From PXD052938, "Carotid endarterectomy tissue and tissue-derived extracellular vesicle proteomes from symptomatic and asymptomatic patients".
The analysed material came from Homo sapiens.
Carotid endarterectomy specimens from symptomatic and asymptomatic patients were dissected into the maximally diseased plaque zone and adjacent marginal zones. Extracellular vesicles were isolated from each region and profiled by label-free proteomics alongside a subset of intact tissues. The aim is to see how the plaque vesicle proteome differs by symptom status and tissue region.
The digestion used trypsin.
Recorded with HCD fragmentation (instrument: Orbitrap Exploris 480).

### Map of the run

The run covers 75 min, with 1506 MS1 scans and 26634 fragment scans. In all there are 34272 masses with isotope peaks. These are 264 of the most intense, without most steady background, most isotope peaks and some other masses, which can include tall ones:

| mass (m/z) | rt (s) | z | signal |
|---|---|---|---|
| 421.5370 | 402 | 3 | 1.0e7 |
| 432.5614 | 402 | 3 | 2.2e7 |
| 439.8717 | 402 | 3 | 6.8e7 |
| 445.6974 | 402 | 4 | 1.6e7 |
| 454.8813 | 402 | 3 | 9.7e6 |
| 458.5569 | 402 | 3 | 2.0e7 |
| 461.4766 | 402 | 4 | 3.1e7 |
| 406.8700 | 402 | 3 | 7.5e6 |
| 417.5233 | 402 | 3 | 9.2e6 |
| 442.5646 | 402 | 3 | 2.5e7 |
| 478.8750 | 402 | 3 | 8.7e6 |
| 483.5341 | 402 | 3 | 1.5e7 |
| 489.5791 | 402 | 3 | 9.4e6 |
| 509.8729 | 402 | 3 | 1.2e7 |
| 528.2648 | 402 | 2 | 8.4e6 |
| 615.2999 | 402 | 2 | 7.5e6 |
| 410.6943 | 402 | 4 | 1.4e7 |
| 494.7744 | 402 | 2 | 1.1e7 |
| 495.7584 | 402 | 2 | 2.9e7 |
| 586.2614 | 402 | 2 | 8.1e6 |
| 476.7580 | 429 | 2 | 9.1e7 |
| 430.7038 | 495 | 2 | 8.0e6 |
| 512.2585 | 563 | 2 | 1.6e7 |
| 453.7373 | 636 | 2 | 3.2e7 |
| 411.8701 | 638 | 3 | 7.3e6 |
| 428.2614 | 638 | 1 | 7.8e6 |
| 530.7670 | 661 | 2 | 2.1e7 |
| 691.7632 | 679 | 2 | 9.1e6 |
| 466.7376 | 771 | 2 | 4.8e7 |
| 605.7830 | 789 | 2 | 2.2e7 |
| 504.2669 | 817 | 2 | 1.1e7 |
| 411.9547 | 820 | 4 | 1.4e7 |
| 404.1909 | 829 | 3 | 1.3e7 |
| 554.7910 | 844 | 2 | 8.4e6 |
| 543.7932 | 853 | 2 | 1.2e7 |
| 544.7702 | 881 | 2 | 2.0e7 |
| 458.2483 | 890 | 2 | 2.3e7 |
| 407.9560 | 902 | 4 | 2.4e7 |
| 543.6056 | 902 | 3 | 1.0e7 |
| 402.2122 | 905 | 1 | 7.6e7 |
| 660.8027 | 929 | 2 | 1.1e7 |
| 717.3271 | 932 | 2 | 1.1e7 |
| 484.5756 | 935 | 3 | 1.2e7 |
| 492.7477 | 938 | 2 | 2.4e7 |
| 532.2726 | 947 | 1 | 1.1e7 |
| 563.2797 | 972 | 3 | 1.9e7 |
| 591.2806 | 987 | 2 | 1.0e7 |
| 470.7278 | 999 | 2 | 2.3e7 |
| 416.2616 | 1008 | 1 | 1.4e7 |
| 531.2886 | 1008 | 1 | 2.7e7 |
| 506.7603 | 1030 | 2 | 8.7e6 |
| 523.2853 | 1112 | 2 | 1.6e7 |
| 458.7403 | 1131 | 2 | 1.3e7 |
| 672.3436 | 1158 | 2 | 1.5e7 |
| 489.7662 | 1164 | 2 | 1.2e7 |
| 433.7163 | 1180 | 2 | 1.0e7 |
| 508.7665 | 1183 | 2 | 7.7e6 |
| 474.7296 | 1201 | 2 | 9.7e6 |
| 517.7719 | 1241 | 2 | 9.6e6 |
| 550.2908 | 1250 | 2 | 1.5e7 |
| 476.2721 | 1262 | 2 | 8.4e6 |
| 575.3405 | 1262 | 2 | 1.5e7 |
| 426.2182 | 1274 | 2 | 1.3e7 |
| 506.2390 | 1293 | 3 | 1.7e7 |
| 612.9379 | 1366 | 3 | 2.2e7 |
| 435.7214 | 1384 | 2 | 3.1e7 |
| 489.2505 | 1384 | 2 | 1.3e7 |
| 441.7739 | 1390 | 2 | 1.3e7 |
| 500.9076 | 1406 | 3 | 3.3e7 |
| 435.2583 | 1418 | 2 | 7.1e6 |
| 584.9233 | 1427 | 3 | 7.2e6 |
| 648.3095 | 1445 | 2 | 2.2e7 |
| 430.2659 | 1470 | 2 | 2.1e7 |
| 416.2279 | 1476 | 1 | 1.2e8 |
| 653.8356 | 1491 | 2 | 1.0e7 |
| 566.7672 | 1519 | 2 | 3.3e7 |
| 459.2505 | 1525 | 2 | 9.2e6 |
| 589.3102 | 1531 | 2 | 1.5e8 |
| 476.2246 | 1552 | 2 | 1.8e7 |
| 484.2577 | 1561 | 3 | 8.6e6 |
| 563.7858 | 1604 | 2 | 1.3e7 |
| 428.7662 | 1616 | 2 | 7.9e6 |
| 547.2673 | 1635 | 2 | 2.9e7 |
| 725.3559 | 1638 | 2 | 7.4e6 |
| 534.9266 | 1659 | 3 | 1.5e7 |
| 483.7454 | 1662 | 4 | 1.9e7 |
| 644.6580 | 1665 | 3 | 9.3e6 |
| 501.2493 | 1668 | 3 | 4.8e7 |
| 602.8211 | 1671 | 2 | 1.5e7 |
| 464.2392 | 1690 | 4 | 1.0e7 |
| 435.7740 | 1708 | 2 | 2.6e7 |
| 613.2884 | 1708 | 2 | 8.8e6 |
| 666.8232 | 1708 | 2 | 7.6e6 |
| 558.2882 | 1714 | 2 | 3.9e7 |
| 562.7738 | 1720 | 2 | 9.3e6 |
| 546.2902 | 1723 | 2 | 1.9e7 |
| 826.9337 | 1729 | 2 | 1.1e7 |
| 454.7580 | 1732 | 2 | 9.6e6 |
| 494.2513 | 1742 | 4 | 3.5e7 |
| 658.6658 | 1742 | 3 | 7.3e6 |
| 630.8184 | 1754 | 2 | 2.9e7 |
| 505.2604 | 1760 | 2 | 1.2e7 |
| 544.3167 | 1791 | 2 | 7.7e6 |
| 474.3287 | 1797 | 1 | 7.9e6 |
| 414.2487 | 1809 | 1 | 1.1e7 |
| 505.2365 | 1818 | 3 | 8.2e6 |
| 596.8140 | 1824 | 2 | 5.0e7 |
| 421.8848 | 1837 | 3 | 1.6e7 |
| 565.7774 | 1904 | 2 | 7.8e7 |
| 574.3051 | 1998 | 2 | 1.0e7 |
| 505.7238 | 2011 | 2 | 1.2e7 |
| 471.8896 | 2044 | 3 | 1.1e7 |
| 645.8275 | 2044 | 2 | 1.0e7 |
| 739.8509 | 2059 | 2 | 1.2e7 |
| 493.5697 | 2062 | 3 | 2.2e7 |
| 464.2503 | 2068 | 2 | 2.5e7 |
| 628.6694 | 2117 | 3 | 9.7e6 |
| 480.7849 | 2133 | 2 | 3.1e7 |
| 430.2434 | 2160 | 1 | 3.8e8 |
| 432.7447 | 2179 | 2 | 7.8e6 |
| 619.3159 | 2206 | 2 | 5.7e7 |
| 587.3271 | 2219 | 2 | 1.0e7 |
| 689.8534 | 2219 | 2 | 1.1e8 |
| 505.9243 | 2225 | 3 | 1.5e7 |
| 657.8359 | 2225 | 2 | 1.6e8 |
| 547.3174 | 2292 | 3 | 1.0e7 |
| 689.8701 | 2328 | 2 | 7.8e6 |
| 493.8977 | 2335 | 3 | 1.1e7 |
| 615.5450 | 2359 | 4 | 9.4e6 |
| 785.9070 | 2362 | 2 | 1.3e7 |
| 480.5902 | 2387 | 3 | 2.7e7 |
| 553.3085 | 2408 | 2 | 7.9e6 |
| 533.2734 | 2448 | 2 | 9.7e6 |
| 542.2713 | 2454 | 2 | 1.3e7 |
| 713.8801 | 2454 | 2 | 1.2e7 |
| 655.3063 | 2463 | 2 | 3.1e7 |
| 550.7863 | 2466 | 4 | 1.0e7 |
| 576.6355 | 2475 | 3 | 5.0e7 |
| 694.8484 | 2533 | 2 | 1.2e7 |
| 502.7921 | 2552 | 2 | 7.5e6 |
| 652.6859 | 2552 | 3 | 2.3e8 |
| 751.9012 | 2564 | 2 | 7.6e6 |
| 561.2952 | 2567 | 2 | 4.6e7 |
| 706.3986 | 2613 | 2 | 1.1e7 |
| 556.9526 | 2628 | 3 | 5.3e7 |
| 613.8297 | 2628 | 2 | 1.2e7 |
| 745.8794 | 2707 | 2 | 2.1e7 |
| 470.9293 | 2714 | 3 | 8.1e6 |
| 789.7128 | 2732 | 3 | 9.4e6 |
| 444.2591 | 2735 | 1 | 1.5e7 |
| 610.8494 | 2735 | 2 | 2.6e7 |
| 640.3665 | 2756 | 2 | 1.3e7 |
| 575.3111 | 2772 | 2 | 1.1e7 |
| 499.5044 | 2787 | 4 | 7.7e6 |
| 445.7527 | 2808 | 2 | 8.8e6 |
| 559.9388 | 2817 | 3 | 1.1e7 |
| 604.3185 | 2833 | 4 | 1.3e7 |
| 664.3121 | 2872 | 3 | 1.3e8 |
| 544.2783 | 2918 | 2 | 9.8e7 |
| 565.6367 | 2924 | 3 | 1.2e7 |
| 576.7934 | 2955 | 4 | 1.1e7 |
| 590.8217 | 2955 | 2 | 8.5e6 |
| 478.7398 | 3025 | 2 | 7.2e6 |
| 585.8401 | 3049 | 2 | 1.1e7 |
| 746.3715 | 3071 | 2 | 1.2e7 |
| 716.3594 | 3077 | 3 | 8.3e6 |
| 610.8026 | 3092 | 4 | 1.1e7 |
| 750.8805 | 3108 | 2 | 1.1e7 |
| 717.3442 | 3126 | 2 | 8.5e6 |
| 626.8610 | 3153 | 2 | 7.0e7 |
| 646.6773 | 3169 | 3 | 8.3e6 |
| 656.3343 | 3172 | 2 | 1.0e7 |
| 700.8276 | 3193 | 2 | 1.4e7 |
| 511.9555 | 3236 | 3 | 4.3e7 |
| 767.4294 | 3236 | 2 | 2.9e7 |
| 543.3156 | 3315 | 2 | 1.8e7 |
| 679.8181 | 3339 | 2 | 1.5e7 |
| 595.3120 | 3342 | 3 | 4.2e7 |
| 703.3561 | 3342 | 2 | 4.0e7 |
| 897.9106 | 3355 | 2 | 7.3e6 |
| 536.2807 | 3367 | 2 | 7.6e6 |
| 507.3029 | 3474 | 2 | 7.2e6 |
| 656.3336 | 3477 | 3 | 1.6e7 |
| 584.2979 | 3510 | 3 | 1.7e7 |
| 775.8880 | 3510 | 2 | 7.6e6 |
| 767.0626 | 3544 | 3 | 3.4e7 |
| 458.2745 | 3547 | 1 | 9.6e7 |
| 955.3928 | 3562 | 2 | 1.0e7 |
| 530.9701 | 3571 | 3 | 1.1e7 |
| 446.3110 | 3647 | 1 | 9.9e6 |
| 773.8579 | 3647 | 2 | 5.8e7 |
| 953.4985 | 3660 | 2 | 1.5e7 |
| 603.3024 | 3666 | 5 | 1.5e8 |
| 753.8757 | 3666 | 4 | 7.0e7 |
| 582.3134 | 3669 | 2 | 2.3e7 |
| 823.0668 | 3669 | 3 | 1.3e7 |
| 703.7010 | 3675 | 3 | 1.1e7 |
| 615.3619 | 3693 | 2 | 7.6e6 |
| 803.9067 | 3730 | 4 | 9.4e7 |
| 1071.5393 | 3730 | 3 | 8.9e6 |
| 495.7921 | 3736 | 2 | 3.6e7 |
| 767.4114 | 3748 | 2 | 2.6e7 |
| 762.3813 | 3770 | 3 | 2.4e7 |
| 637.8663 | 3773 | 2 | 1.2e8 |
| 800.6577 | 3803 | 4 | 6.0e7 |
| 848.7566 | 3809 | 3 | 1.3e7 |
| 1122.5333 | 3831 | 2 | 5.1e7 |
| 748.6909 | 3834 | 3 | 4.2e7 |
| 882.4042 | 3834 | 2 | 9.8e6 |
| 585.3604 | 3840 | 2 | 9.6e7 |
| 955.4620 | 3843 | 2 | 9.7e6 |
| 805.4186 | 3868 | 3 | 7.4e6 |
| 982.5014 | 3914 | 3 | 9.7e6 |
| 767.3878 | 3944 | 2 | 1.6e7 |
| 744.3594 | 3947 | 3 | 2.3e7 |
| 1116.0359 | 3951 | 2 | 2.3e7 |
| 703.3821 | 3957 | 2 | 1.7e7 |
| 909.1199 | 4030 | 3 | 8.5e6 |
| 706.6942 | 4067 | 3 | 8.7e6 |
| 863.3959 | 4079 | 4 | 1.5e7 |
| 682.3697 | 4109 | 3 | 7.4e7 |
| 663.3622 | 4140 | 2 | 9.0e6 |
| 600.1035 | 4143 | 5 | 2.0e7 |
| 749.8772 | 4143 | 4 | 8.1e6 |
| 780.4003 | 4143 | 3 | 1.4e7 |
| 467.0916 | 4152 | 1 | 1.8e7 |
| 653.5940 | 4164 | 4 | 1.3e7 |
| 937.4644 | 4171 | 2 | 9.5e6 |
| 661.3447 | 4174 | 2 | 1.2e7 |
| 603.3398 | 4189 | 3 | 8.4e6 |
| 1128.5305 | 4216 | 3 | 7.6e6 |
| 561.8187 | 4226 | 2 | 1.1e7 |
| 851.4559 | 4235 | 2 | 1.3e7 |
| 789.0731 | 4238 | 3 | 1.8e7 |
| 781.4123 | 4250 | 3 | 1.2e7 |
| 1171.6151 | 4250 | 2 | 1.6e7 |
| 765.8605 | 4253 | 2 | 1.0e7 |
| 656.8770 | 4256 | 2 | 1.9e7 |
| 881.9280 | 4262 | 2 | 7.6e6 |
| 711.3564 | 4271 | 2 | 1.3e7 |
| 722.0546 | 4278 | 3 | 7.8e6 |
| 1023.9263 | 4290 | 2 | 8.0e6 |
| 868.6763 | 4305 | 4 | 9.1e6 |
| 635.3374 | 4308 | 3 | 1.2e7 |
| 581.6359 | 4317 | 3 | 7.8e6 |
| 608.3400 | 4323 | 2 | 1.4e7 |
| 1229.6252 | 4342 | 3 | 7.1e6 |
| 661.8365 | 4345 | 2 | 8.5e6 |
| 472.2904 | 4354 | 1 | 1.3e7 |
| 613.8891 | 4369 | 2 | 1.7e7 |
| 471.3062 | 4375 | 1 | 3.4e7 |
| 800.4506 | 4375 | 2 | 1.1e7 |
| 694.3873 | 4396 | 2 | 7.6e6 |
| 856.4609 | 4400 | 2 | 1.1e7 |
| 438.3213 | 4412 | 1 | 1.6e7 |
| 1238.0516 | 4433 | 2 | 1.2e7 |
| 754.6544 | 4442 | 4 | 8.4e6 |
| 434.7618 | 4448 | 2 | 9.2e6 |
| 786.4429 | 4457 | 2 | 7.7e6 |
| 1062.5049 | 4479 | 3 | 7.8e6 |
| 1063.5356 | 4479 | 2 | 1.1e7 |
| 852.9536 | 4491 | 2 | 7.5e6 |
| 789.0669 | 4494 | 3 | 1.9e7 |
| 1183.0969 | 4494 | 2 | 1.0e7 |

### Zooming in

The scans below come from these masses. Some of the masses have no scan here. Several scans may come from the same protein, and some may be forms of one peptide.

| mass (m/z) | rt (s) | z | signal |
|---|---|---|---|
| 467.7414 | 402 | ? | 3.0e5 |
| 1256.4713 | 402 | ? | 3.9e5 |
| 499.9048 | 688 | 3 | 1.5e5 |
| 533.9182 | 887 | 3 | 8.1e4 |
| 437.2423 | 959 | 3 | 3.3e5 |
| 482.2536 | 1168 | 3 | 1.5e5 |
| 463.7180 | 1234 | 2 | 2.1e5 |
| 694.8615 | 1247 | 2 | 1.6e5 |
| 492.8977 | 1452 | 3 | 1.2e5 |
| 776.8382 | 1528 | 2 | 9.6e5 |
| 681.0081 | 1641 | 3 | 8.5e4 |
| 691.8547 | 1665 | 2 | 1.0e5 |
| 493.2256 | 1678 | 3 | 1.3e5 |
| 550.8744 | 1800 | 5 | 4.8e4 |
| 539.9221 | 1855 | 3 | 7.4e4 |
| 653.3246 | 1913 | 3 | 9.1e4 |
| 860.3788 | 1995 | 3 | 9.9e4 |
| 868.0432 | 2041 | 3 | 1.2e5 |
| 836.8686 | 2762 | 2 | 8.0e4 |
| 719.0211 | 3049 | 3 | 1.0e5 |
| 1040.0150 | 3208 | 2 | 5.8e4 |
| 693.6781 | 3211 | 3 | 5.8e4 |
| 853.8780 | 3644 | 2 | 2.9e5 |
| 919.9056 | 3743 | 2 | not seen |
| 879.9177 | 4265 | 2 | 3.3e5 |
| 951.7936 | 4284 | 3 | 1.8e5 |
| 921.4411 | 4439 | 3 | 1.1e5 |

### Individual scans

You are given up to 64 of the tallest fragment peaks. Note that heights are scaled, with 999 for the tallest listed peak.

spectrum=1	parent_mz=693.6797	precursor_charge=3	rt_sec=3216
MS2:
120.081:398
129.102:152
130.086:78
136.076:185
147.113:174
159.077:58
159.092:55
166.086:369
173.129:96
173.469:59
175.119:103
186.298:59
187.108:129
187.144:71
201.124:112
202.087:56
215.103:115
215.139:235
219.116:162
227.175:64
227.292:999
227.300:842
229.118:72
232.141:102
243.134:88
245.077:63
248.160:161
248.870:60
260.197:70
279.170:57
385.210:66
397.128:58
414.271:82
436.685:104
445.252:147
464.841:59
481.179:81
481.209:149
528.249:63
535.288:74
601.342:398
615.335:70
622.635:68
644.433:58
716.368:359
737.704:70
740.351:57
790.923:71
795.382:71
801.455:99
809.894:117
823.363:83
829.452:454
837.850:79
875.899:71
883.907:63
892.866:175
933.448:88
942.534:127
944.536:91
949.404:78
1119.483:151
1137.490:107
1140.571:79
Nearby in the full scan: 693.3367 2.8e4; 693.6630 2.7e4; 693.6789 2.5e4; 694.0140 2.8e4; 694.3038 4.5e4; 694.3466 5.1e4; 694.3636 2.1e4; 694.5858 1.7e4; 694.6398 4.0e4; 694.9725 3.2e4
Match: M[+15.9949]VSM[+15.9949]PQTTAGTILDGVNVGR
How sure: 90%
Labelled peaks:
| m/z | ion |
|---|---|
| 829.452 | y8 |
| 601.342 | y6 |
| 716.368 | y7 |
| 219.116 | a2 |
| 1119.483 | b11-H2O |
| 445.252 | y4 |
| 942.534 | y9 |
| 1137.490 | b11 |
| 175.119 | y1 |
| 232.141 | y2 |
| 481.179 | b4 |
| 790.923 | y16-H2O++ |
| 385.210 | internal LDGV |

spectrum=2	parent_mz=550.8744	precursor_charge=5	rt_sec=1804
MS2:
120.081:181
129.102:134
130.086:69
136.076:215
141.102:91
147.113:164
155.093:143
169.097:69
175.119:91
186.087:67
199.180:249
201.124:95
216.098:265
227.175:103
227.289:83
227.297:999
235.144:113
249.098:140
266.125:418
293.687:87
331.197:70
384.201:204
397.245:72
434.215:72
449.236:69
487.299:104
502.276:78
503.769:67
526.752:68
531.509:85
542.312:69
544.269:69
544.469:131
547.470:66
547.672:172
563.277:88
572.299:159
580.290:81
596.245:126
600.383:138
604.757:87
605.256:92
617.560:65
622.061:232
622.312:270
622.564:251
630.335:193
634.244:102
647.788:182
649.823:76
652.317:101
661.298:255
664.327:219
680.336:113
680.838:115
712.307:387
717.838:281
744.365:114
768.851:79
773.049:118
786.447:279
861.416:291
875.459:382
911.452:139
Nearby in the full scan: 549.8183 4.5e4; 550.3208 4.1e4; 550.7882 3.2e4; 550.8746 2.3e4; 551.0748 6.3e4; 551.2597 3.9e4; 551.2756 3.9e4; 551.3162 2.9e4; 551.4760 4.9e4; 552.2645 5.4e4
Match: HQPAPVHYVSFQSEHSAFDRVPSK
How sure: 99%
Labelled peaks:
| m/z | ion |
|---|---|
| 266.125 | b2 |
| 861.416 | y15++ |
| 136.076 | imm(Y) |
| 384.201 | b7++ |
| 630.335 | b6 |
| 120.081 | imm(F) |
| 547.672 | precursor-NH3^5 isotope |
| 147.113 | y1 |
| 572.299 | y10++ |
| 249.098 | b2-NH3 |
| 129.102 | y1-H2O |
| 773.049 | y20+++ |
| 680.838 | y12++ isotope |
| 744.365 | y13++ |
| 680.336 | y12++ |
| 293.687 | y5++ |
| 502.276 | internal PAPVH |
| 434.215 | b4 |
| 331.197 | y3 |
| 130.086 | y1-NH3 |
| 503.769 | y9++ |
| 547.470 | precursor-NH3^5 |
Likely also present: GGAEGELQALR (2+), giving y1 175.119, b3 186.087, y4 487.299, y5 600.383, y7 786.447

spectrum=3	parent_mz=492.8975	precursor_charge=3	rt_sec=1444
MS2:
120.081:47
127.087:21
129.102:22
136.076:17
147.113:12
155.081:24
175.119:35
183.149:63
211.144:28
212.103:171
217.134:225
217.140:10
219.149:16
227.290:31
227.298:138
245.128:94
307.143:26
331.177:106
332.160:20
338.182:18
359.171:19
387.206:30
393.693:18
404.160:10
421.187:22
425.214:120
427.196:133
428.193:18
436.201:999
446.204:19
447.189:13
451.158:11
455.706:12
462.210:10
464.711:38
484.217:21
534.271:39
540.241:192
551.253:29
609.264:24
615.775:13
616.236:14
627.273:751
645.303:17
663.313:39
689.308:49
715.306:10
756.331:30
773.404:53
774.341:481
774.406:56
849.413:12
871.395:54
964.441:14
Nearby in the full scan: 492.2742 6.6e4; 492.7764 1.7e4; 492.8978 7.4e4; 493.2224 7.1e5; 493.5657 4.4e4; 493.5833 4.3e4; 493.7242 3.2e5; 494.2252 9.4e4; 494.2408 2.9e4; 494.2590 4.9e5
Match: VFEHDSVELNC[+57.0215]K
How sure: 90%
Labelled peaks:
| m/z | ion |
|---|---|
| 425.214 | y7++ |
| 689.308 | y11++ |
| 120.081 | imm(F) |
| 663.313 | y5 |
| 534.271 | y4 |
| 551.253 | y9++ |
| 307.143 | y2 |
| 129.102 | y1-H2O |
| 421.187 | y3 |
| 332.160 | y5++ |
| 645.303 | y5-H2O |
| 219.149 | a2 |
| 964.441 | y8 |
| 615.775 | y10++ |
| 849.413 | y7 |
| 147.113 | y1 |
| 404.160 | y3-NH3 |
| 715.306 | b6 |
Likely also present: GGPFSDSYR (2+), giving y1 175.119, b3 212.103, y2 338.182, b4 359.171, b5 446.204, y4 540.241, y5 627.273, y6 774.341, y7 871.395

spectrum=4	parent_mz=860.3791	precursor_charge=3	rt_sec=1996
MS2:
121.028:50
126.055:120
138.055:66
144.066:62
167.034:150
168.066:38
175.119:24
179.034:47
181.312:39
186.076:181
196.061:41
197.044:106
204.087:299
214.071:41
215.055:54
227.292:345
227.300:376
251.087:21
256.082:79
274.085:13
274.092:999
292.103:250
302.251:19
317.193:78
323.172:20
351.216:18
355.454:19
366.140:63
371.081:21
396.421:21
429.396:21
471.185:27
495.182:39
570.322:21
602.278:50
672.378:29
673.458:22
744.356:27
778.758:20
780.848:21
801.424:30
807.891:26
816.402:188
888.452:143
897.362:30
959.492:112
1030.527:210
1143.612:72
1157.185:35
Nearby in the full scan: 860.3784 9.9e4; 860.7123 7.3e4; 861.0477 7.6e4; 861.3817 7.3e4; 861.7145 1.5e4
Match: GQDSTIAASEQQVAAR, carrying O-linked sugar of composition HexNAc1Hex1NeuAc2 (+947.323 Da) at an undetermined site
How sure: 90%
Labelled peaks:
| m/z | ion |
|---|---|
| 274.092 | NeuAc-H2O |
| 204.087 | HexNAc |
| 292.103 | NeuAc |
| 1030.527 | y10 |
| 816.402 | Y0++ |
| 186.076 | HexNAc-H2O |
| 888.452 | y8 |
| 959.492 | y9 |
| 317.193 | y3 |
| 1143.612 | y11 |
| 138.055 | HexNAc fragment |
| 366.140 | HexHexNAc |
| 144.066 | HexNAc fragment |
| 602.278 | b6 |
| 168.066 | HexNAc-2H2O |
| 801.424 | y7 |
| 672.378 | y6 |
| 471.185 | b5-H2O |
| 744.356 | b8 |
| 175.119 | y1 |

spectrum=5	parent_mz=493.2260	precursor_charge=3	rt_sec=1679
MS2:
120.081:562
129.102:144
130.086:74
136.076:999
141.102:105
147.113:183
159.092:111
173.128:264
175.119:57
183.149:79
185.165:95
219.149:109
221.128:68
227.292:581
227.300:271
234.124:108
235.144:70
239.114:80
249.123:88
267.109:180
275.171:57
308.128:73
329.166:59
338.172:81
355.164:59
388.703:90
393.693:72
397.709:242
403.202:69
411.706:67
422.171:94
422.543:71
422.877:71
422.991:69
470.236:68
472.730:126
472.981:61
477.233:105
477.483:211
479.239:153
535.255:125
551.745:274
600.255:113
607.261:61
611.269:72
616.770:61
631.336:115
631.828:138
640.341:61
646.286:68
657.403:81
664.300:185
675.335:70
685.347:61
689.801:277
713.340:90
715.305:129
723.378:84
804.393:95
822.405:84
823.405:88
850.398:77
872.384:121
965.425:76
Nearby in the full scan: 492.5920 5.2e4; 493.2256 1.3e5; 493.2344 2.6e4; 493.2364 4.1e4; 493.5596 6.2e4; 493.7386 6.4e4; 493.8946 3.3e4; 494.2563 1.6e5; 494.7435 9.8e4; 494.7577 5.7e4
Compared with scan 3, this peptide measures about 0.99 Da heavier. The peaks in common include scan 3's b6 and y1. Moved by the same mass: scan 3's y3 to 422.171, y4 to 535.255, y5 to 664.300, y7 to 850.398, y8 to 965.425.
Match: VFEHDSVELN[+0.9840]C[+57.0215]K
How sure: 99%
Labelled peaks:
| m/z | ion |
|---|---|
| 120.081 | imm(F) |
| 689.801 | y11++ |
| 551.745 | y9++ |
| 664.300 | y5 |
| 147.113 | y1 |
| 129.102 | y1-H2O |
| 715.305 | b6 |
| 535.255 | y4 |
| 219.149 | a2 |
| 422.171 | y3 |
| 850.398 | y7 |
| 965.425 | y8 |
| 130.086 | y1-NH3 |
| 646.286 | y5-H2O |
| 607.261 | y10-H2O++ |

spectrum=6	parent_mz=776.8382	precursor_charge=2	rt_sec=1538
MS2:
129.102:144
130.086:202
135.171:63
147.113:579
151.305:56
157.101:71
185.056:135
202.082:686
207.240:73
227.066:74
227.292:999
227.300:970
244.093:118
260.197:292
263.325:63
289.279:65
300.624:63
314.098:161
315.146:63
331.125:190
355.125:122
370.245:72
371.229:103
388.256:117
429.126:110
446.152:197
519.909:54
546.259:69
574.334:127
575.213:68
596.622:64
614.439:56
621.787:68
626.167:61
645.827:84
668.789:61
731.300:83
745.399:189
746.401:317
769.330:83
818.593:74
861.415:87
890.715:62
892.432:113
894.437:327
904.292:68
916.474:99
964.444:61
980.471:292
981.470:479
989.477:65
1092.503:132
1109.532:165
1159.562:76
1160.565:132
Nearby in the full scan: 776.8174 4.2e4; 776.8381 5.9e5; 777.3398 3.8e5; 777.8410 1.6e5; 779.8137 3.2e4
Match: SNEDQSM[+15.9949]GNWQIK
How sure: 99%
Labelled peaks:
| m/z | ion |
|---|---|
| 202.082 | b2 |
| 147.113 | y1 |
| 260.197 | y2 |
| 130.086 | y1-NH3 |
| 446.152 | b4 |
| 331.125 | b3 |
| 745.399 | y6 |
| 314.098 | b3-NH3 |
| 129.102 | y1-H2O |
| 185.056 | b2-NH3 |
| 574.334 | y4 |
| 388.256 | y3 |
| 892.432 | y7 |
| 429.126 | b4-NH3 |
| 371.229 | y3-NH3 |
| 370.245 | y3-H2O |

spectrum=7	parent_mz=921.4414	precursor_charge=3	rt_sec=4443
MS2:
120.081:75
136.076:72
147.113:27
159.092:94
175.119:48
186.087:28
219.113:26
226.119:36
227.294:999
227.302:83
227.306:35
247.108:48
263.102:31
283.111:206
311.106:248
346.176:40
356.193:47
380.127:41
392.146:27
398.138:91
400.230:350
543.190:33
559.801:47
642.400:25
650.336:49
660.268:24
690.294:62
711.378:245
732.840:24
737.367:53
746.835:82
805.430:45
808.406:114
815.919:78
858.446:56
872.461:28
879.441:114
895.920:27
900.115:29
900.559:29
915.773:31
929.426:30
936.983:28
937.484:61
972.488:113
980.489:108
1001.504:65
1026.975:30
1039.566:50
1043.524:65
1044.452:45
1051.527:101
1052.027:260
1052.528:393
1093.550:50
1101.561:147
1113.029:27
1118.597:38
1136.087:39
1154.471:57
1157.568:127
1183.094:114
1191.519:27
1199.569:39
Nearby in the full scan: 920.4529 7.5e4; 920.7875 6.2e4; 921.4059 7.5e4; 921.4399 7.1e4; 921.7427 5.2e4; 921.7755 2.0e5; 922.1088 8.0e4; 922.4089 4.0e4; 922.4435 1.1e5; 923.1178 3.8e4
Match: M[+15.9949]YSYVTEELPQLINANFPVDPQR and a sodium ion in place of a proton (+21.982 Da), position not fixed by the fragments
How sure: 90%
Labelled peaks:
| m/z | ion |
|---|---|
| 1052.528 | y18++ isotope |
| 400.230 | y3 |
| 1052.027 | y18++ |
| 311.106 | b2 |
| 711.378 | y6 |
| 283.111 | a2 |
| 1101.561 | y19++ |
| 1157.568 | y10 |
| 1183.094 | y20++ |
| 972.488 | y8 |
| 398.138 | b3 |
| 120.081 | imm(F) |
| 136.076 | imm(Y) |
| 1001.504 | y17++ |
| 1043.524 | y9 |
| 937.484 | y16++ isotope |
| 1154.471 | b9 |
| 858.446 | y7 |
| 247.108 | b2-CH4SO |
| 175.119 | y1 |
| 356.193 | y6++ |
| 380.127 | b3-H2O |
| 226.119 | internal PQ |
| 543.190 | b4-H2O |
| 915.773 | precursor-NH3+++ |
| 900.115 | precursor-CH4SO+++ |
| 936.983 | y16++ |
| 186.087 | internal NA |
| 660.268 | b5 |

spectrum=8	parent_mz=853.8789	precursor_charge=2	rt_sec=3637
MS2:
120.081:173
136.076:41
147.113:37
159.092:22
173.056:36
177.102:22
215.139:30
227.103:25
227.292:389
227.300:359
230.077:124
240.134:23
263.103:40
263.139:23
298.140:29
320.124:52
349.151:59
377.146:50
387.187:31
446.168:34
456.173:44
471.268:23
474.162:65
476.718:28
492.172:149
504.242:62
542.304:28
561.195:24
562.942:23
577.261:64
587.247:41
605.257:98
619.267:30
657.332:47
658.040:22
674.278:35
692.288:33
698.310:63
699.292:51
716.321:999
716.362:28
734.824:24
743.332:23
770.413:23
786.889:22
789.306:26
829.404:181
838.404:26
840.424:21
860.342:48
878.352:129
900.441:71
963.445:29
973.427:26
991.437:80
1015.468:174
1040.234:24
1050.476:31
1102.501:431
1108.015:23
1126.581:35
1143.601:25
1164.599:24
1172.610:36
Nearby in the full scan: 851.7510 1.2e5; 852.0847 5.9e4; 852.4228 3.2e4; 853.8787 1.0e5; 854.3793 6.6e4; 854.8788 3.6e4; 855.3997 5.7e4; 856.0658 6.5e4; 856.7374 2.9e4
Match: DGGFDLSDALPDNENK
How sure: 99%
Labelled peaks:
| m/z | ion |
|---|---|
| 716.321 | y6 |
| 1102.501 | y10 |
| 829.404 | y7 |
| 1015.468 | y9 |
| 120.081 | imm(F) |
| 492.172 | b5 |
| 878.352 | b9 |
| 230.077 | b3 |
| 605.257 | b6 |
| 991.437 | b10 |
| 900.441 | y8 |
| 474.162 | b5-H2O |
| 577.261 | a6 |
| 698.310 | y6-H2O |
| 504.242 | y4 |
| 349.151 | a4 |
| 320.124 | internal GFD |
| 699.292 | y6-NH3 |
| 377.146 | b4 |
| 860.342 | b9-H2O |
| 456.173 | internal PDNE |
| 587.247 | b6-H2O |
| 263.103 | internal FD |
| 147.113 | y1 |
| 173.056 | b2 |
| 674.278 | b7-H2O |
| 692.288 | b7 |
| 387.187 | internal LSDA |
| 619.267 | y5 |
| 963.445 | a10 |
| 973.427 | b10-H2O |
| 789.306 | b8-H2O |

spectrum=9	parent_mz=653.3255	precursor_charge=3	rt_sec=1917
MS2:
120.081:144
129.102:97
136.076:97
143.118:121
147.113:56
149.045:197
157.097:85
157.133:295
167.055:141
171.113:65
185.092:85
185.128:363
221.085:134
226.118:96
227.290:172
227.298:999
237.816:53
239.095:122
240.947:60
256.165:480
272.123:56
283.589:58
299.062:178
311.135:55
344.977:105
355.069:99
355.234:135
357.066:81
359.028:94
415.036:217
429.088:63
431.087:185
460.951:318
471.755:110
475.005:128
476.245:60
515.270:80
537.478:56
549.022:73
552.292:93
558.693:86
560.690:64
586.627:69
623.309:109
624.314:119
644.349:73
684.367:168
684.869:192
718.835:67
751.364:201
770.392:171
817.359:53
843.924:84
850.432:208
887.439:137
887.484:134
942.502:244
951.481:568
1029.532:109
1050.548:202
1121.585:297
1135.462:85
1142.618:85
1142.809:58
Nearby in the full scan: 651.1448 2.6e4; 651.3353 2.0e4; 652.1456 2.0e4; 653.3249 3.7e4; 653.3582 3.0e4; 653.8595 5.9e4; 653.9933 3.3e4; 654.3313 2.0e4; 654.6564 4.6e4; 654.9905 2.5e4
Match: SPSFGDPQLSPEARPSTGK
How sure: 90%
Labelled peaks:
| m/z | ion |
|---|---|
| 942.502 | y9 |
| 684.869 | y13++ isotope |
| 770.392 | y15++ |
| 684.367 | y13++ |
| 120.081 | imm(F) |
| 887.439 | y17++ |
| 624.314 | y18+++ |
| 471.755 | y9++ |
| 1029.532 | y10 |
| 129.102 | y1-H2O |
| 1142.618 | y11 |
| 185.092 | b2 |
| 157.097 | a2 |
| 843.924 | y16++ |
| 515.270 | y10++ |
| 272.123 | b3 |
| 147.113 | y1 |

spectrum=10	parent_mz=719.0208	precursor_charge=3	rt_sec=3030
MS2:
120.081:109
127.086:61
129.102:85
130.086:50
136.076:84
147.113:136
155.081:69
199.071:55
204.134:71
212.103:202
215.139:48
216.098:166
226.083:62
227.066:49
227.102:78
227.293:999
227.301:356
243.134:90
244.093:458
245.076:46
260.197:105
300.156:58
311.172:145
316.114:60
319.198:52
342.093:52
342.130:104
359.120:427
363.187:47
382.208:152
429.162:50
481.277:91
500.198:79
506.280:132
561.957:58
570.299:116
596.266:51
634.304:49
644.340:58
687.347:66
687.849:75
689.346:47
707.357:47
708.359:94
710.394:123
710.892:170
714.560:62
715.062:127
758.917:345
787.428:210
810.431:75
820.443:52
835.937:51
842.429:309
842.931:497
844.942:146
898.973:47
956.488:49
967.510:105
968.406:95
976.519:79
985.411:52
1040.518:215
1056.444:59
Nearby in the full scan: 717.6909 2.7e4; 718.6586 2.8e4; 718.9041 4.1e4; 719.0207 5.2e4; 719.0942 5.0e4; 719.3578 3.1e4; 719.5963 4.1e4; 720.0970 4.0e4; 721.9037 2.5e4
Match: NEDIPNVAVYPHNGM[+15.9949]IDLK
How sure: 90%
Labelled peaks:
| m/z | ion |
|---|---|
| 842.931 | y15++ isotope |
| 244.093 | b2 |
| 359.120 | b3 |
| 842.429 | y15++ |
| 1040.518 | y9 |
| 216.098 | a2 |
| 382.208 | internal PNVA |
| 311.172 | internal PNV |
| 147.113 | y1 |
| 260.197 | y2 |
| 481.277 | internal PNVAV |
| 129.102 | y1-H2O |
| 136.076 | imm(Y) |
| 976.519 | y9-CH4SO |
| 687.849 | y12++ isotope |
| 810.431 | y15-CH4SO++ |
| 687.347 | y12++ |
| 226.083 | b2-H2O |
| 644.340 | internal PNVAVY |
| 342.093 | b3-NH3 |
| 130.086 | y1-NH3 |
| 227.066 | b2-NH3 |
| 956.488 | y17++ |
| 898.973 | y16++ |

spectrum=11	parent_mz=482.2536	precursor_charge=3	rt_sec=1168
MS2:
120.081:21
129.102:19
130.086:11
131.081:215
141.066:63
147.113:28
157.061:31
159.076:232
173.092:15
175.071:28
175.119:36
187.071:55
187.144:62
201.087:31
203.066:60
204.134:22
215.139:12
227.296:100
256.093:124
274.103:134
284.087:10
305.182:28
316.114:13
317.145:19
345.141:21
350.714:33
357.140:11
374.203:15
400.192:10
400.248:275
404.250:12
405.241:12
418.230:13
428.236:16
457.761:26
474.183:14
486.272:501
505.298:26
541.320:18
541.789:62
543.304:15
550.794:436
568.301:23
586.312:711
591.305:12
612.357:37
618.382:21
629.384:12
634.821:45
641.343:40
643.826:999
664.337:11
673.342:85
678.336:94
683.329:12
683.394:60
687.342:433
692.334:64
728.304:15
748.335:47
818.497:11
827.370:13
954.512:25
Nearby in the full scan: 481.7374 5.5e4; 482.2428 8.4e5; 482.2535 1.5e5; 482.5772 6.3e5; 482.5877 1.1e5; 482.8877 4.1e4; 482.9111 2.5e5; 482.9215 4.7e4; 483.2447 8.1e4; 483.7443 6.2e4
Match: VGGM[+15.9949]HETVLTVTGK
How sure: 90%
Labelled peaks:
| m/z | ion |
|---|---|
| 673.342 | y13++ |
| 641.343 | y13-CH4SO++ |
| 350.714 | y7-NH3++ |
| 147.113 | y1 |
| 305.182 | y3 |
| 505.298 | y5 |
| 204.134 | y2 |
| 618.382 | y6 |
| 129.102 | a2 |
| 728.304 | b7 |
| 827.370 | b8 |
| 404.250 | y4 |
| 664.337 | y13-H2O++ |
| 130.086 | y1-NH3 |
| 818.497 | y8 |

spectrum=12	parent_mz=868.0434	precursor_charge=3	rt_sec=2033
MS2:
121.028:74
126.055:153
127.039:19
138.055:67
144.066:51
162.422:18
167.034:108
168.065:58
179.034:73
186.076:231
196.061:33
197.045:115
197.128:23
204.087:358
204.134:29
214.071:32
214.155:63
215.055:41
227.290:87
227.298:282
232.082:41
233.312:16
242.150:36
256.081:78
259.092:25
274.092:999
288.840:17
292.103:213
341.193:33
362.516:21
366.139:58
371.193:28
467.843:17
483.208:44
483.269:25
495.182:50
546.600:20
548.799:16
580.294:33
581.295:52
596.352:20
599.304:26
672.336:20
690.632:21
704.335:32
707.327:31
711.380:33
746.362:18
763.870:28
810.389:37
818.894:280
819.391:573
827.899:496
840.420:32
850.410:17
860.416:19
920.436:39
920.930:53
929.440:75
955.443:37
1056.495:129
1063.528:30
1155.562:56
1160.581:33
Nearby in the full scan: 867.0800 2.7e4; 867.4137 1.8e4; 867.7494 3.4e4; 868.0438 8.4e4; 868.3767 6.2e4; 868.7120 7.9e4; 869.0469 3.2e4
Match: QLEEVT[+947.3230]DEDIAAHGK
How sure: 90%
Labelled peaks:
| m/z | ion |
|---|---|
| 274.092 | NeuAc-H2O |
| 827.899 | Y0++ |
| 204.087 | HexNAc |
| 186.076 | HexNAc-H2O |
| 292.103 | NeuAc |
| 1056.495 | y10 |
| 929.440 | Y1++ |
| 138.055 | HexNAc fragment |
| 214.155 | a2 |
| 168.065 | HexNAc-2H2O |
| 366.139 | HexHexNAc |
| 1155.562 | y11 |
| 581.295 | b5-H2O |
| 144.066 | HexNAc fragment |
| 483.208 | b4-NH3 |
| 955.443 | y9 |
| 242.150 | b2 |
| 711.380 | y7 |
| 341.193 | y3 |
| 840.420 | y8 |
| 707.327 | y13++ |
| 204.134 | y2 |
| 763.870 | y14++ |
| 371.193 | b3 |
| 599.304 | b5 |
| 483.269 | y5 |
| 259.092 | internal EE |
| 596.352 | y6 |

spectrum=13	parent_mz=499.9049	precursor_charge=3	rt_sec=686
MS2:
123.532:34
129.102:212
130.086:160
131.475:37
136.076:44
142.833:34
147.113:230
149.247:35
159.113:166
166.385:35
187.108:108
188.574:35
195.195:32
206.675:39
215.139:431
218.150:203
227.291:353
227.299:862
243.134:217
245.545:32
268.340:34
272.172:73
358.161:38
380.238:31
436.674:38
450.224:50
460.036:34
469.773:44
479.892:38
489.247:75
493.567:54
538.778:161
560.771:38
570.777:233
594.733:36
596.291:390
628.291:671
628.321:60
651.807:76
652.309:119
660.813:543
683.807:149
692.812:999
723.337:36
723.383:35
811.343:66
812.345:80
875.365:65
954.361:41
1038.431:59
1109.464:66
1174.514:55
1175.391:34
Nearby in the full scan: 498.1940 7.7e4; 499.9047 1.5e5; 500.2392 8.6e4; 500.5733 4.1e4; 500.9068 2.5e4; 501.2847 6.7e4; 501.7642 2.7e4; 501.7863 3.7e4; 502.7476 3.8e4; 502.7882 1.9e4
Match: IEDFNRM[+31.9898]ENVAK
How sure: 85%
Labelled peaks:
| m/z | ion |
|---|---|
| 692.812 | y11++ |
| 628.291 | y10++ |
| 215.139 | a2 |
| 570.777 | y9++ |
| 147.113 | y1 |
| 243.134 | b2 |
| 129.102 | y1-H2O |
| 218.150 | y2 |
| 159.113 | y3++ |
| 130.086 | y1-NH3 |
| 683.807 | y11-H2O++ |
| 358.161 | b3 |
| 723.337 | y6 |

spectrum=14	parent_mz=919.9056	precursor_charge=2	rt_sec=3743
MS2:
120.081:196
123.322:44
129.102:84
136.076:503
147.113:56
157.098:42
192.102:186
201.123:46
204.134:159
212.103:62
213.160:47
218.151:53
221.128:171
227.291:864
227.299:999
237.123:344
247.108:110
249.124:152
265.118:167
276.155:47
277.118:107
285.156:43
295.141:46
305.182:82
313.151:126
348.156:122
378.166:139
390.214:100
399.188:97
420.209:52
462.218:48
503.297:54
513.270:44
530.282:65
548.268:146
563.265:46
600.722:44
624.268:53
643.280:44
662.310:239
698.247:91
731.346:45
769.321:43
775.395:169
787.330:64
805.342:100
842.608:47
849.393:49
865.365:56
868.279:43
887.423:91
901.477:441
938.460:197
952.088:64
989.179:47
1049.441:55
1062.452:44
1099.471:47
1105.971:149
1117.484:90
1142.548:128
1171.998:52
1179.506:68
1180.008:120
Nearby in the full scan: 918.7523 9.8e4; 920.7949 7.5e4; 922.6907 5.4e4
Match: SFSC[+57.0215]NTGFYLNGADSAK
How sure: 99%
Labelled peaks:
| m/z | ion |
|---|---|
| 136.076 | imm(Y) |
| 662.310 | y7 |
| 938.460 | y9 |
| 120.081 | imm(F) |
| 775.395 | y8 |
| 548.268 | y6 |
| 1142.548 | y11 |
| 129.102 | y1-H2O |
| 305.182 | y3 |
| 147.113 | y1 |
| 218.151 | y2 |
| 420.209 | y4 |
| 201.123 | y2-NH3 |
| 563.265 | y11-NH3++ |
| 285.156 | internal LNG |

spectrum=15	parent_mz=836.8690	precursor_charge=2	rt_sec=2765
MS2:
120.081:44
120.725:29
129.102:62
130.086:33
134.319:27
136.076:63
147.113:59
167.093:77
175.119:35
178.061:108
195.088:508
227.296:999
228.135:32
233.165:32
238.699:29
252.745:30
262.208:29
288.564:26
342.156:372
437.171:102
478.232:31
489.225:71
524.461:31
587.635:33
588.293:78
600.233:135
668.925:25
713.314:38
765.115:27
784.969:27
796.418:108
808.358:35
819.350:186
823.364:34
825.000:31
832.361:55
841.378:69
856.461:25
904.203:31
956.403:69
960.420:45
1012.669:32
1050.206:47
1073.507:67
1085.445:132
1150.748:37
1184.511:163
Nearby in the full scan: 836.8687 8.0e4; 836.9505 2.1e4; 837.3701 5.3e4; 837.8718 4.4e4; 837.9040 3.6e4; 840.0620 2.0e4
Match: not identified

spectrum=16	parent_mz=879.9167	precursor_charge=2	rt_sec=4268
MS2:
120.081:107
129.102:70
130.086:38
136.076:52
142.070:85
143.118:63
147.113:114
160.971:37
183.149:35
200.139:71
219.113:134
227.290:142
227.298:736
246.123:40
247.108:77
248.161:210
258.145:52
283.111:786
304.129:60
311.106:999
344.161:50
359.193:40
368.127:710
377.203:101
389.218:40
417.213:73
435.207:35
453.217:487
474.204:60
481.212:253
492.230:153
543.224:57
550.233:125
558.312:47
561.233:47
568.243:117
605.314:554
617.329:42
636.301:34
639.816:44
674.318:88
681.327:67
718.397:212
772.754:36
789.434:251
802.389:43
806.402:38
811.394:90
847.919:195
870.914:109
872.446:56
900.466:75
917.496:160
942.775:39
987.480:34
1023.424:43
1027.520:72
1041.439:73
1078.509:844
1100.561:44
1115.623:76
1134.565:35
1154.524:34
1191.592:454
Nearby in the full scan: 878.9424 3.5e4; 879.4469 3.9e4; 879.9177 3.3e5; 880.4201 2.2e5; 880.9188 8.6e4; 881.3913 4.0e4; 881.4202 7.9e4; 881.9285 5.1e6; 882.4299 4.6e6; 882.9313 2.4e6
Match: M[+15.9949]YGISLC[+57.0215]Q[+0.9840]AILDETK
How sure: 99%
Labelled peaks:
| m/z | ion |
|---|---|
| 311.106 | b2 |
| 1078.509 | y9 |
| 283.111 | a2 |
| 368.127 | b3 |
| 605.314 | y5 |
| 453.217 | a4 |
| 1191.592 | y10 |
| 481.212 | b4 |
| 789.434 | y7 |
| 718.397 | y6 |
| 248.161 | y2 |
| 847.919 | precursor-CH4SO++ |
| 492.230 | y4 |
| 550.233 | b5-H2O |
| 568.243 | b5 |
| 147.113 | y1 |
| 870.914 | precursor-H2O++ |
| 377.203 | y3 |
| 247.108 | b2-CH4SO |
| 900.466 | y8-H2O |
| 417.213 | b4-CH4SO |
| 1041.439 | b9 |
| 129.102 | y1-H2O |
| 681.327 | b6 |
| 304.129 | b3-CH4SO |
| 474.204 | internal LC[+57.0215]Q[+0.9840]A |
| 258.145 | internal GIS |
| 136.076 | imm(Y) |
| 639.816 | y11++ |
| 1023.424 | b9-H2O |
| 617.329 | b6-CH4SO |
| 359.193 | y3-H2O |
| 806.402 | y14++ |
| 130.086 | y1-NH3 |
| 1154.524 | b10 |

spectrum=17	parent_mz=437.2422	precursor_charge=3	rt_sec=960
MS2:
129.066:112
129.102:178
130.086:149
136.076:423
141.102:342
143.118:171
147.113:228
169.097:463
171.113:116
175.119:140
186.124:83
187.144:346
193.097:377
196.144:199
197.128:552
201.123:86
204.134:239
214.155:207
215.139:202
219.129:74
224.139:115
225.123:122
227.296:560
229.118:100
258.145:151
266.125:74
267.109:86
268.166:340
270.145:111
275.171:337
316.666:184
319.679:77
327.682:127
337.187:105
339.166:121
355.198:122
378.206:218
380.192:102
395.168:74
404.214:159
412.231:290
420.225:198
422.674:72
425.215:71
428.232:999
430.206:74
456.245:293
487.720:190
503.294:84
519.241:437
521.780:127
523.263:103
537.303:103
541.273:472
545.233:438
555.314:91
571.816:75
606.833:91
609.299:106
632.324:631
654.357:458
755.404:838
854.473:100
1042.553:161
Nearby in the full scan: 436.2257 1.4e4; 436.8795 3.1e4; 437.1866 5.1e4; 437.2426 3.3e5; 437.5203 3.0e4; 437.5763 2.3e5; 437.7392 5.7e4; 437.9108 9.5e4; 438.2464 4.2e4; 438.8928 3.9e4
Match: PAVSTVTLEHQK
How sure: 99%
Labelled peaks:
| m/z | ion |
|---|---|
| 755.404 | y6 |
| 541.273 | y4 |
| 169.097 | b2 |
| 654.357 | y5 |
| 141.102 | a2 |
| 268.166 | b3 |
| 275.171 | y2 |
| 456.245 | b5 |
| 412.231 | y3 |
| 147.113 | y1 |
| 378.206 | y6++ |
| 129.102 | y1-H2O |
| 1042.553 | y9 |
| 258.145 | y2-NH3 |
| 130.086 | y1-NH3 |
| 327.682 | y5++ |
| 521.780 | y9++ |
| 355.198 | b4 |
| 337.187 | b4-H2O |
| 537.303 | b6-H2O |
| 523.263 | y4-H2O |
| 380.192 | internal LEH |
| 854.473 | y7 |
| 606.833 | y11++ |
| 555.314 | b6 |
| 395.168 | internal EHQ |

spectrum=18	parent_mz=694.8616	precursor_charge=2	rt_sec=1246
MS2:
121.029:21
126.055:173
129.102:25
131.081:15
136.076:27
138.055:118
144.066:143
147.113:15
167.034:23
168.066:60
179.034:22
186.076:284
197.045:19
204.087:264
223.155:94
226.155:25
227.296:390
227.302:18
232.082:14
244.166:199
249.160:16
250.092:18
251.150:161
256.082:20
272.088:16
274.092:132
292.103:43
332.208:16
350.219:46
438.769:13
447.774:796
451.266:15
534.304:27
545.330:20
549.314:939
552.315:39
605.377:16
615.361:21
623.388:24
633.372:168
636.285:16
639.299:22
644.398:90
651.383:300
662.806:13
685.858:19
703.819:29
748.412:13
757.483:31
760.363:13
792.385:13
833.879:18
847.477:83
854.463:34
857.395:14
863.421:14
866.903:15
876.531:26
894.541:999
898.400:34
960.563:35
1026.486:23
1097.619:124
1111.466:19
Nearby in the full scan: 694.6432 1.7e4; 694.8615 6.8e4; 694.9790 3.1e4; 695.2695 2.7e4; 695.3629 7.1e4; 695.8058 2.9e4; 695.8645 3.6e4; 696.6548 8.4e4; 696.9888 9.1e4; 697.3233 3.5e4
Match: HLVTTVPK + O-linked sugar of composition HexNAc1NeuAc1 (+494.175 Da) (site open)
How sure: 90%
Labelled peaks:
| m/z | ion |
|---|---|
| 894.541 | Y0 |
| 549.314 | Y1++ |
| 447.774 | Y0++ |
| 651.383 | b6 |
| 186.076 | HexNAc-H2O |
| 204.087 | HexNAc |
| 244.166 | y2 |
| 633.372 | b6-H2O |
| 251.150 | b2 |
| 144.066 | HexNAc fragment |
| 274.092 | NeuAc-H2O |
| 1097.619 | Y1 |
| 138.055 | HexNAc fragment |
| 223.155 | a2 |
| 644.398 | y6 |
| 168.066 | HexNAc-2H2O |
| 350.219 | b3 |
| 292.103 | NeuAc |
| 552.315 | b5 |
| 757.483 | y7 |
| 534.304 | b5-H2O |
| 129.102 | y1-H2O |
| 226.155 | y2-H2O |
| 623.388 | a6 |
| 545.330 | y5 |
| 332.208 | b3-H2O |
| 147.113 | y1 |
| 451.266 | b4 |

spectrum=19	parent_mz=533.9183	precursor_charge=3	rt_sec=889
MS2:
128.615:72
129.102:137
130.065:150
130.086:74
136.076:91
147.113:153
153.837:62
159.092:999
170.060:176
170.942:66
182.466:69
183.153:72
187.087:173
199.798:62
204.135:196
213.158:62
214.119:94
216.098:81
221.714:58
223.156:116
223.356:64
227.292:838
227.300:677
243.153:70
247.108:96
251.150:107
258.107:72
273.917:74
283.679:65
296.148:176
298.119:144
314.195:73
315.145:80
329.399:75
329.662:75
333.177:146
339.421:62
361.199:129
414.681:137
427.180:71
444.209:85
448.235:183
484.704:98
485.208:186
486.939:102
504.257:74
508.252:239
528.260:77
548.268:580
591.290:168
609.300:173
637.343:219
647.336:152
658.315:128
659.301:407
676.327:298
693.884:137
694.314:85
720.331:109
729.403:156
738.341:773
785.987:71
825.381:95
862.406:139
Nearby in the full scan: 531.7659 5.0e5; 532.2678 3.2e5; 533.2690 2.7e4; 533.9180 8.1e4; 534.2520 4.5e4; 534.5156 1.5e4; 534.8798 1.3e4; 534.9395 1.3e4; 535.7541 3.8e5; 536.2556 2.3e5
Match: HIQETEWQSQEGK
How sure: 99%
Labelled peaks:
| m/z | ion |
|---|---|
| 159.092 | imm(W) |
| 738.341 | b6 |
| 548.268 | y5 |
| 659.301 | y6-NH3 |
| 676.327 | y6 |
| 508.252 | b4 |
| 204.135 | y2 |
| 296.148 | b5-H2O++ |
| 609.300 | b5 |
| 591.290 | b5-H2O |
| 147.113 | y1 |
| 333.177 | y3 |
| 862.406 | y7 |
| 129.102 | y1-H2O |
| 361.199 | b3-H2O |
| 658.315 | y6-H2O |
| 223.156 | a2 |
| 720.331 | b6-H2O |
| 251.150 | b2 |
| 444.209 | y4-NH3 |
| 216.098 | internal QS |
| 315.145 | internal WQ |
| 329.662 | y6-H2O++ |
| 130.086 | y1-NH3 |
| 258.107 | internal QE |

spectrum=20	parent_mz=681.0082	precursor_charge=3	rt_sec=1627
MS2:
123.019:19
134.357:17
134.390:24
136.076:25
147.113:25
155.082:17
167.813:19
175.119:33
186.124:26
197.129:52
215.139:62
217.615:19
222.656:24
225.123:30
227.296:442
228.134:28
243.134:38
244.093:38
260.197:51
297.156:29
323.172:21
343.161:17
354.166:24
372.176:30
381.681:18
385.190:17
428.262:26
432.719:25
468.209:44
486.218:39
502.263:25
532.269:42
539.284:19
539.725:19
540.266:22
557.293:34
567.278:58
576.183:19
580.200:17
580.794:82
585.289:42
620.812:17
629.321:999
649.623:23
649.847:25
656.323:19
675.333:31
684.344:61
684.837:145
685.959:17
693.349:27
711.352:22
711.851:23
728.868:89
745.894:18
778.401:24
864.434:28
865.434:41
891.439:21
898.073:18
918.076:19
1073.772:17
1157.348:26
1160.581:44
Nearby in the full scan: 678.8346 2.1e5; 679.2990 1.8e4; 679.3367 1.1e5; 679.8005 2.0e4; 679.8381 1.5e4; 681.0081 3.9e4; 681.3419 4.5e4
Match: ELENVAQPPQAPHQPTER
How sure: 99%
Labelled peaks:
| m/z | ion |
|---|---|
| 629.321 | y11++ |
| 684.837 | y12-NH3++ |
| 728.868 | y13++ |
| 580.794 | y10++ |
| 215.139 | a2 |
| 684.344 | y12-H2O++ |
| 567.278 | b5-H2O |
| 468.209 | b4-H2O |
| 1160.581 | y10 |
| 585.289 | b5 |
| 532.269 | y9++ |
| 486.218 | b4 |
| 243.134 | b2 |
| 244.093 | internal EN |
| 557.293 | a5 |
| 175.119 | y1 |
| 675.333 | precursor-NH3+++ |
| 372.176 | b3 |
| 225.123 | b2-H2O |
| 297.156 | internal AQP |
| 864.434 | y7 |
| 693.349 | y12++ |
| 502.263 | y4 |
| 432.719 | y7++ |
| 778.401 | y14++ |
| 354.166 | b3-H2O |
| 323.172 | internal QPP |
| 891.439 | y16-NH3++ |
| 656.323 | b6 |
| 620.812 | y11-NH3++ |
| 343.161 | internal ENV |

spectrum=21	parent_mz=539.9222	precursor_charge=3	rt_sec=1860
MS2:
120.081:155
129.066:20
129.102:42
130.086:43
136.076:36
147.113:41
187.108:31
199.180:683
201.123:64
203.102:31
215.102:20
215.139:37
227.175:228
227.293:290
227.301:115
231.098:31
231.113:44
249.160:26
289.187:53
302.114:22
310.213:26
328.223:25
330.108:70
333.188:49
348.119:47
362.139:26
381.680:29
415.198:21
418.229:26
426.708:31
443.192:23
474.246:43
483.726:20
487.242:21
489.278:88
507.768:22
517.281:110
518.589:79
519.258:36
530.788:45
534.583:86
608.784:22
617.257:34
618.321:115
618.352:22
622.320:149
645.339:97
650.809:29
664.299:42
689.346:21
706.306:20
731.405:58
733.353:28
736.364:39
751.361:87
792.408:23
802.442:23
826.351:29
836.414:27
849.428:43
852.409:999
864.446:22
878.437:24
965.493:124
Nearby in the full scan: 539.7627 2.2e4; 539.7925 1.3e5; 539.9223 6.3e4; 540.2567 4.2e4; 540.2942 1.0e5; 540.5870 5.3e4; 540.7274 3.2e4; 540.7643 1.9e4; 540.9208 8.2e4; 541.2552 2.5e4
Match: M[+15.9949]GLGHEQGFGAPC[+57.0215]LK
How sure: 90%
Labelled peaks:
| m/z | ion |
|---|---|
| 120.081 | imm(F) |
| 517.281 | y4 |
| 645.339 | y6 |
| 518.589 | precursor-CH4SO+++ |
| 849.428 | y8 |
| 130.086 | y1-NH3 |
| 129.102 | y1-H2O |
| 147.113 | y1 |
| 650.809 | y12++ |
| 826.351 | b8 |
| 792.408 | y7 |
Likely also present: IITEGFEAAK (2+), giving b2 227.175, y3 289.187, b3 328.223, y4 418.229, y6 622.320, y7 751.361, y8 852.409, y9 965.493

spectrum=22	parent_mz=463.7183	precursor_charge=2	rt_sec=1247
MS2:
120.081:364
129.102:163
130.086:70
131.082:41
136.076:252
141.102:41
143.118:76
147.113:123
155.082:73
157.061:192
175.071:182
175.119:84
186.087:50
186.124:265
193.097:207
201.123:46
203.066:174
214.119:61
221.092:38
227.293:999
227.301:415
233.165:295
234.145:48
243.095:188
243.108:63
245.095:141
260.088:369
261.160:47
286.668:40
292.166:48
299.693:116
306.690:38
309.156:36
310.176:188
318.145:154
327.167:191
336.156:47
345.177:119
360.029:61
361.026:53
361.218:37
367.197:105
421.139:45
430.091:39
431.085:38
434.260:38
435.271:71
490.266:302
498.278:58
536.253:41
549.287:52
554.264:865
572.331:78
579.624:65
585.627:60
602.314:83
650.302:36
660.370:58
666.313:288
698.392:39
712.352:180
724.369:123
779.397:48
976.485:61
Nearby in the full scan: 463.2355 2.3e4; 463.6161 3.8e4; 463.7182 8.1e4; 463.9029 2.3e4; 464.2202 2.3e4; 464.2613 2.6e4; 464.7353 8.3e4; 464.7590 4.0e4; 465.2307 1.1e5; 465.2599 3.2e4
Match: SDGIPM[+15.9949]YK
How sure: 99%
Labelled peaks:
| m/z | ion |
|---|---|
| 554.264 | y4 |
| 260.088 | b3 |
| 490.266 | y4-CH4SO |
| 136.076 | imm(Y) |
| 310.176 | y2 |
| 175.071 | a2 |
| 203.066 | b2 |
| 129.102 | y1-H2O |
| 147.113 | y1 |
| 724.369 | y6 |
| 130.086 | y1-NH3 |
| 660.370 | y6-CH4SO |
| 292.166 | y2-H2O |
| 536.253 | y4-H2O |

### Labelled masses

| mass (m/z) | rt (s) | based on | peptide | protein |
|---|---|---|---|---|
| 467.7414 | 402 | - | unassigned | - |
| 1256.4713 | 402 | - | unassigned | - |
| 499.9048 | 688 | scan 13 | IEDFNRM[+31.9898]ENVAK | VCAN |
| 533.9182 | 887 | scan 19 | HIQETEWQSQEGK | SPARCL1 |
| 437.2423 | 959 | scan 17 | PAVSTVTLEHQK | SVIL |
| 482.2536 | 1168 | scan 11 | VGGM[+15.9949]HETVLTVTGK | SVIL |
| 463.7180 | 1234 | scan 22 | SDGIPM[+15.9949]YK | TES |
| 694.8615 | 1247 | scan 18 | HLVTTVPK with O-linked sugar of composition HexNAc1NeuAc1 (+494.175 Da); the site is not settled | VCAN |
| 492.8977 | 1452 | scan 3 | VFEHDSVELNC[+57.0215]K | ESD |
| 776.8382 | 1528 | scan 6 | SNEDQSM[+15.9949]GNWQIK | LMNA |
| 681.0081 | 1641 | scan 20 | ELENVAQPPQAPHQPTER | SVIL |
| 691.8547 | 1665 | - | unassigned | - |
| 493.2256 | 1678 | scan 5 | VFEHDSVELN[+0.9840]C[+57.0215]K | ESD |
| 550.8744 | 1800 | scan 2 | HQPAPVHYVSFQSEHSAFDRVPSK | SVIL |
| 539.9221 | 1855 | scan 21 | M[+15.9949]GLGHEQGFGAPC[+57.0215]LK | TES |
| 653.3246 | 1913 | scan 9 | SPSFGDPQLSPEARPSTGK | SVIL |
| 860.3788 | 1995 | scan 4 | GQDSTIAASEQQVAAR with O-linked sugar of composition HexNAc1Hex1NeuAc2 (+947.323 Da) (unlocalised) | VCAN |
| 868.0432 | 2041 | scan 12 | QLEEVT[+947.3230]DEDIAAHGK | VCAN |
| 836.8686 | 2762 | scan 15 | unassigned | - |
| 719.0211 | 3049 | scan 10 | NEDIPNVAVYPHNGM[+15.9949]IDLK | ATP1B3 |
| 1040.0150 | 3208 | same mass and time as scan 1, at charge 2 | M[+15.9949]VSM[+15.9949]PQTTAGTILDGVNVGR | SVIL |
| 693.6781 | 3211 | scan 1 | M[+15.9949]VSM[+15.9949]PQTTAGTILDGVNVGR | SVIL |
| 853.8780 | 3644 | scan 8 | DGGFDLSDALPDNENK | CD99 |
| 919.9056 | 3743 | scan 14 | SFSC[+57.0215]NTGFYLNGADSAK | APOH |
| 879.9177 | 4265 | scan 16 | M[+15.9949]YGISLC[+57.0215]Q[+0.9840]AILDETK | ANXA1 |
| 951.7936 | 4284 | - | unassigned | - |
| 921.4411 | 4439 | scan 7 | M[+15.9949]YSYVTEELPQLINANFPVDPQR plus a sodium ion in place of a proton (+21.982 Da), site not determined | ESD |

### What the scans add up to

- Scans 1, 2, 9, 11, 17 and 20: 6 peptides of Supervillin (SVIL, O95425). These scans cover residues 261-279, 332-355, 480-509, 1281-1294 and 1715-1734 of its 2214 residues.
- Scans 3, 5 and 7: 2 peptides of S-formylglutathione hydrolase (ESD, P10768). These scans cover residues 18-29 and 120-142 of its 282 residues.
- Scans 4, 12, 13 and 18: 4 peptides of Versican core protein (VCAN, P13611). These scans cover residues 864-878, 1415-1422, 2298-2309 and 3021-3036 of its 3396 residues.
- Scans 21 and 22: 2 peptides of Testin (TES, Q9UGI8). These scans cover residues 10-24 and 81-88 of its 421 residues.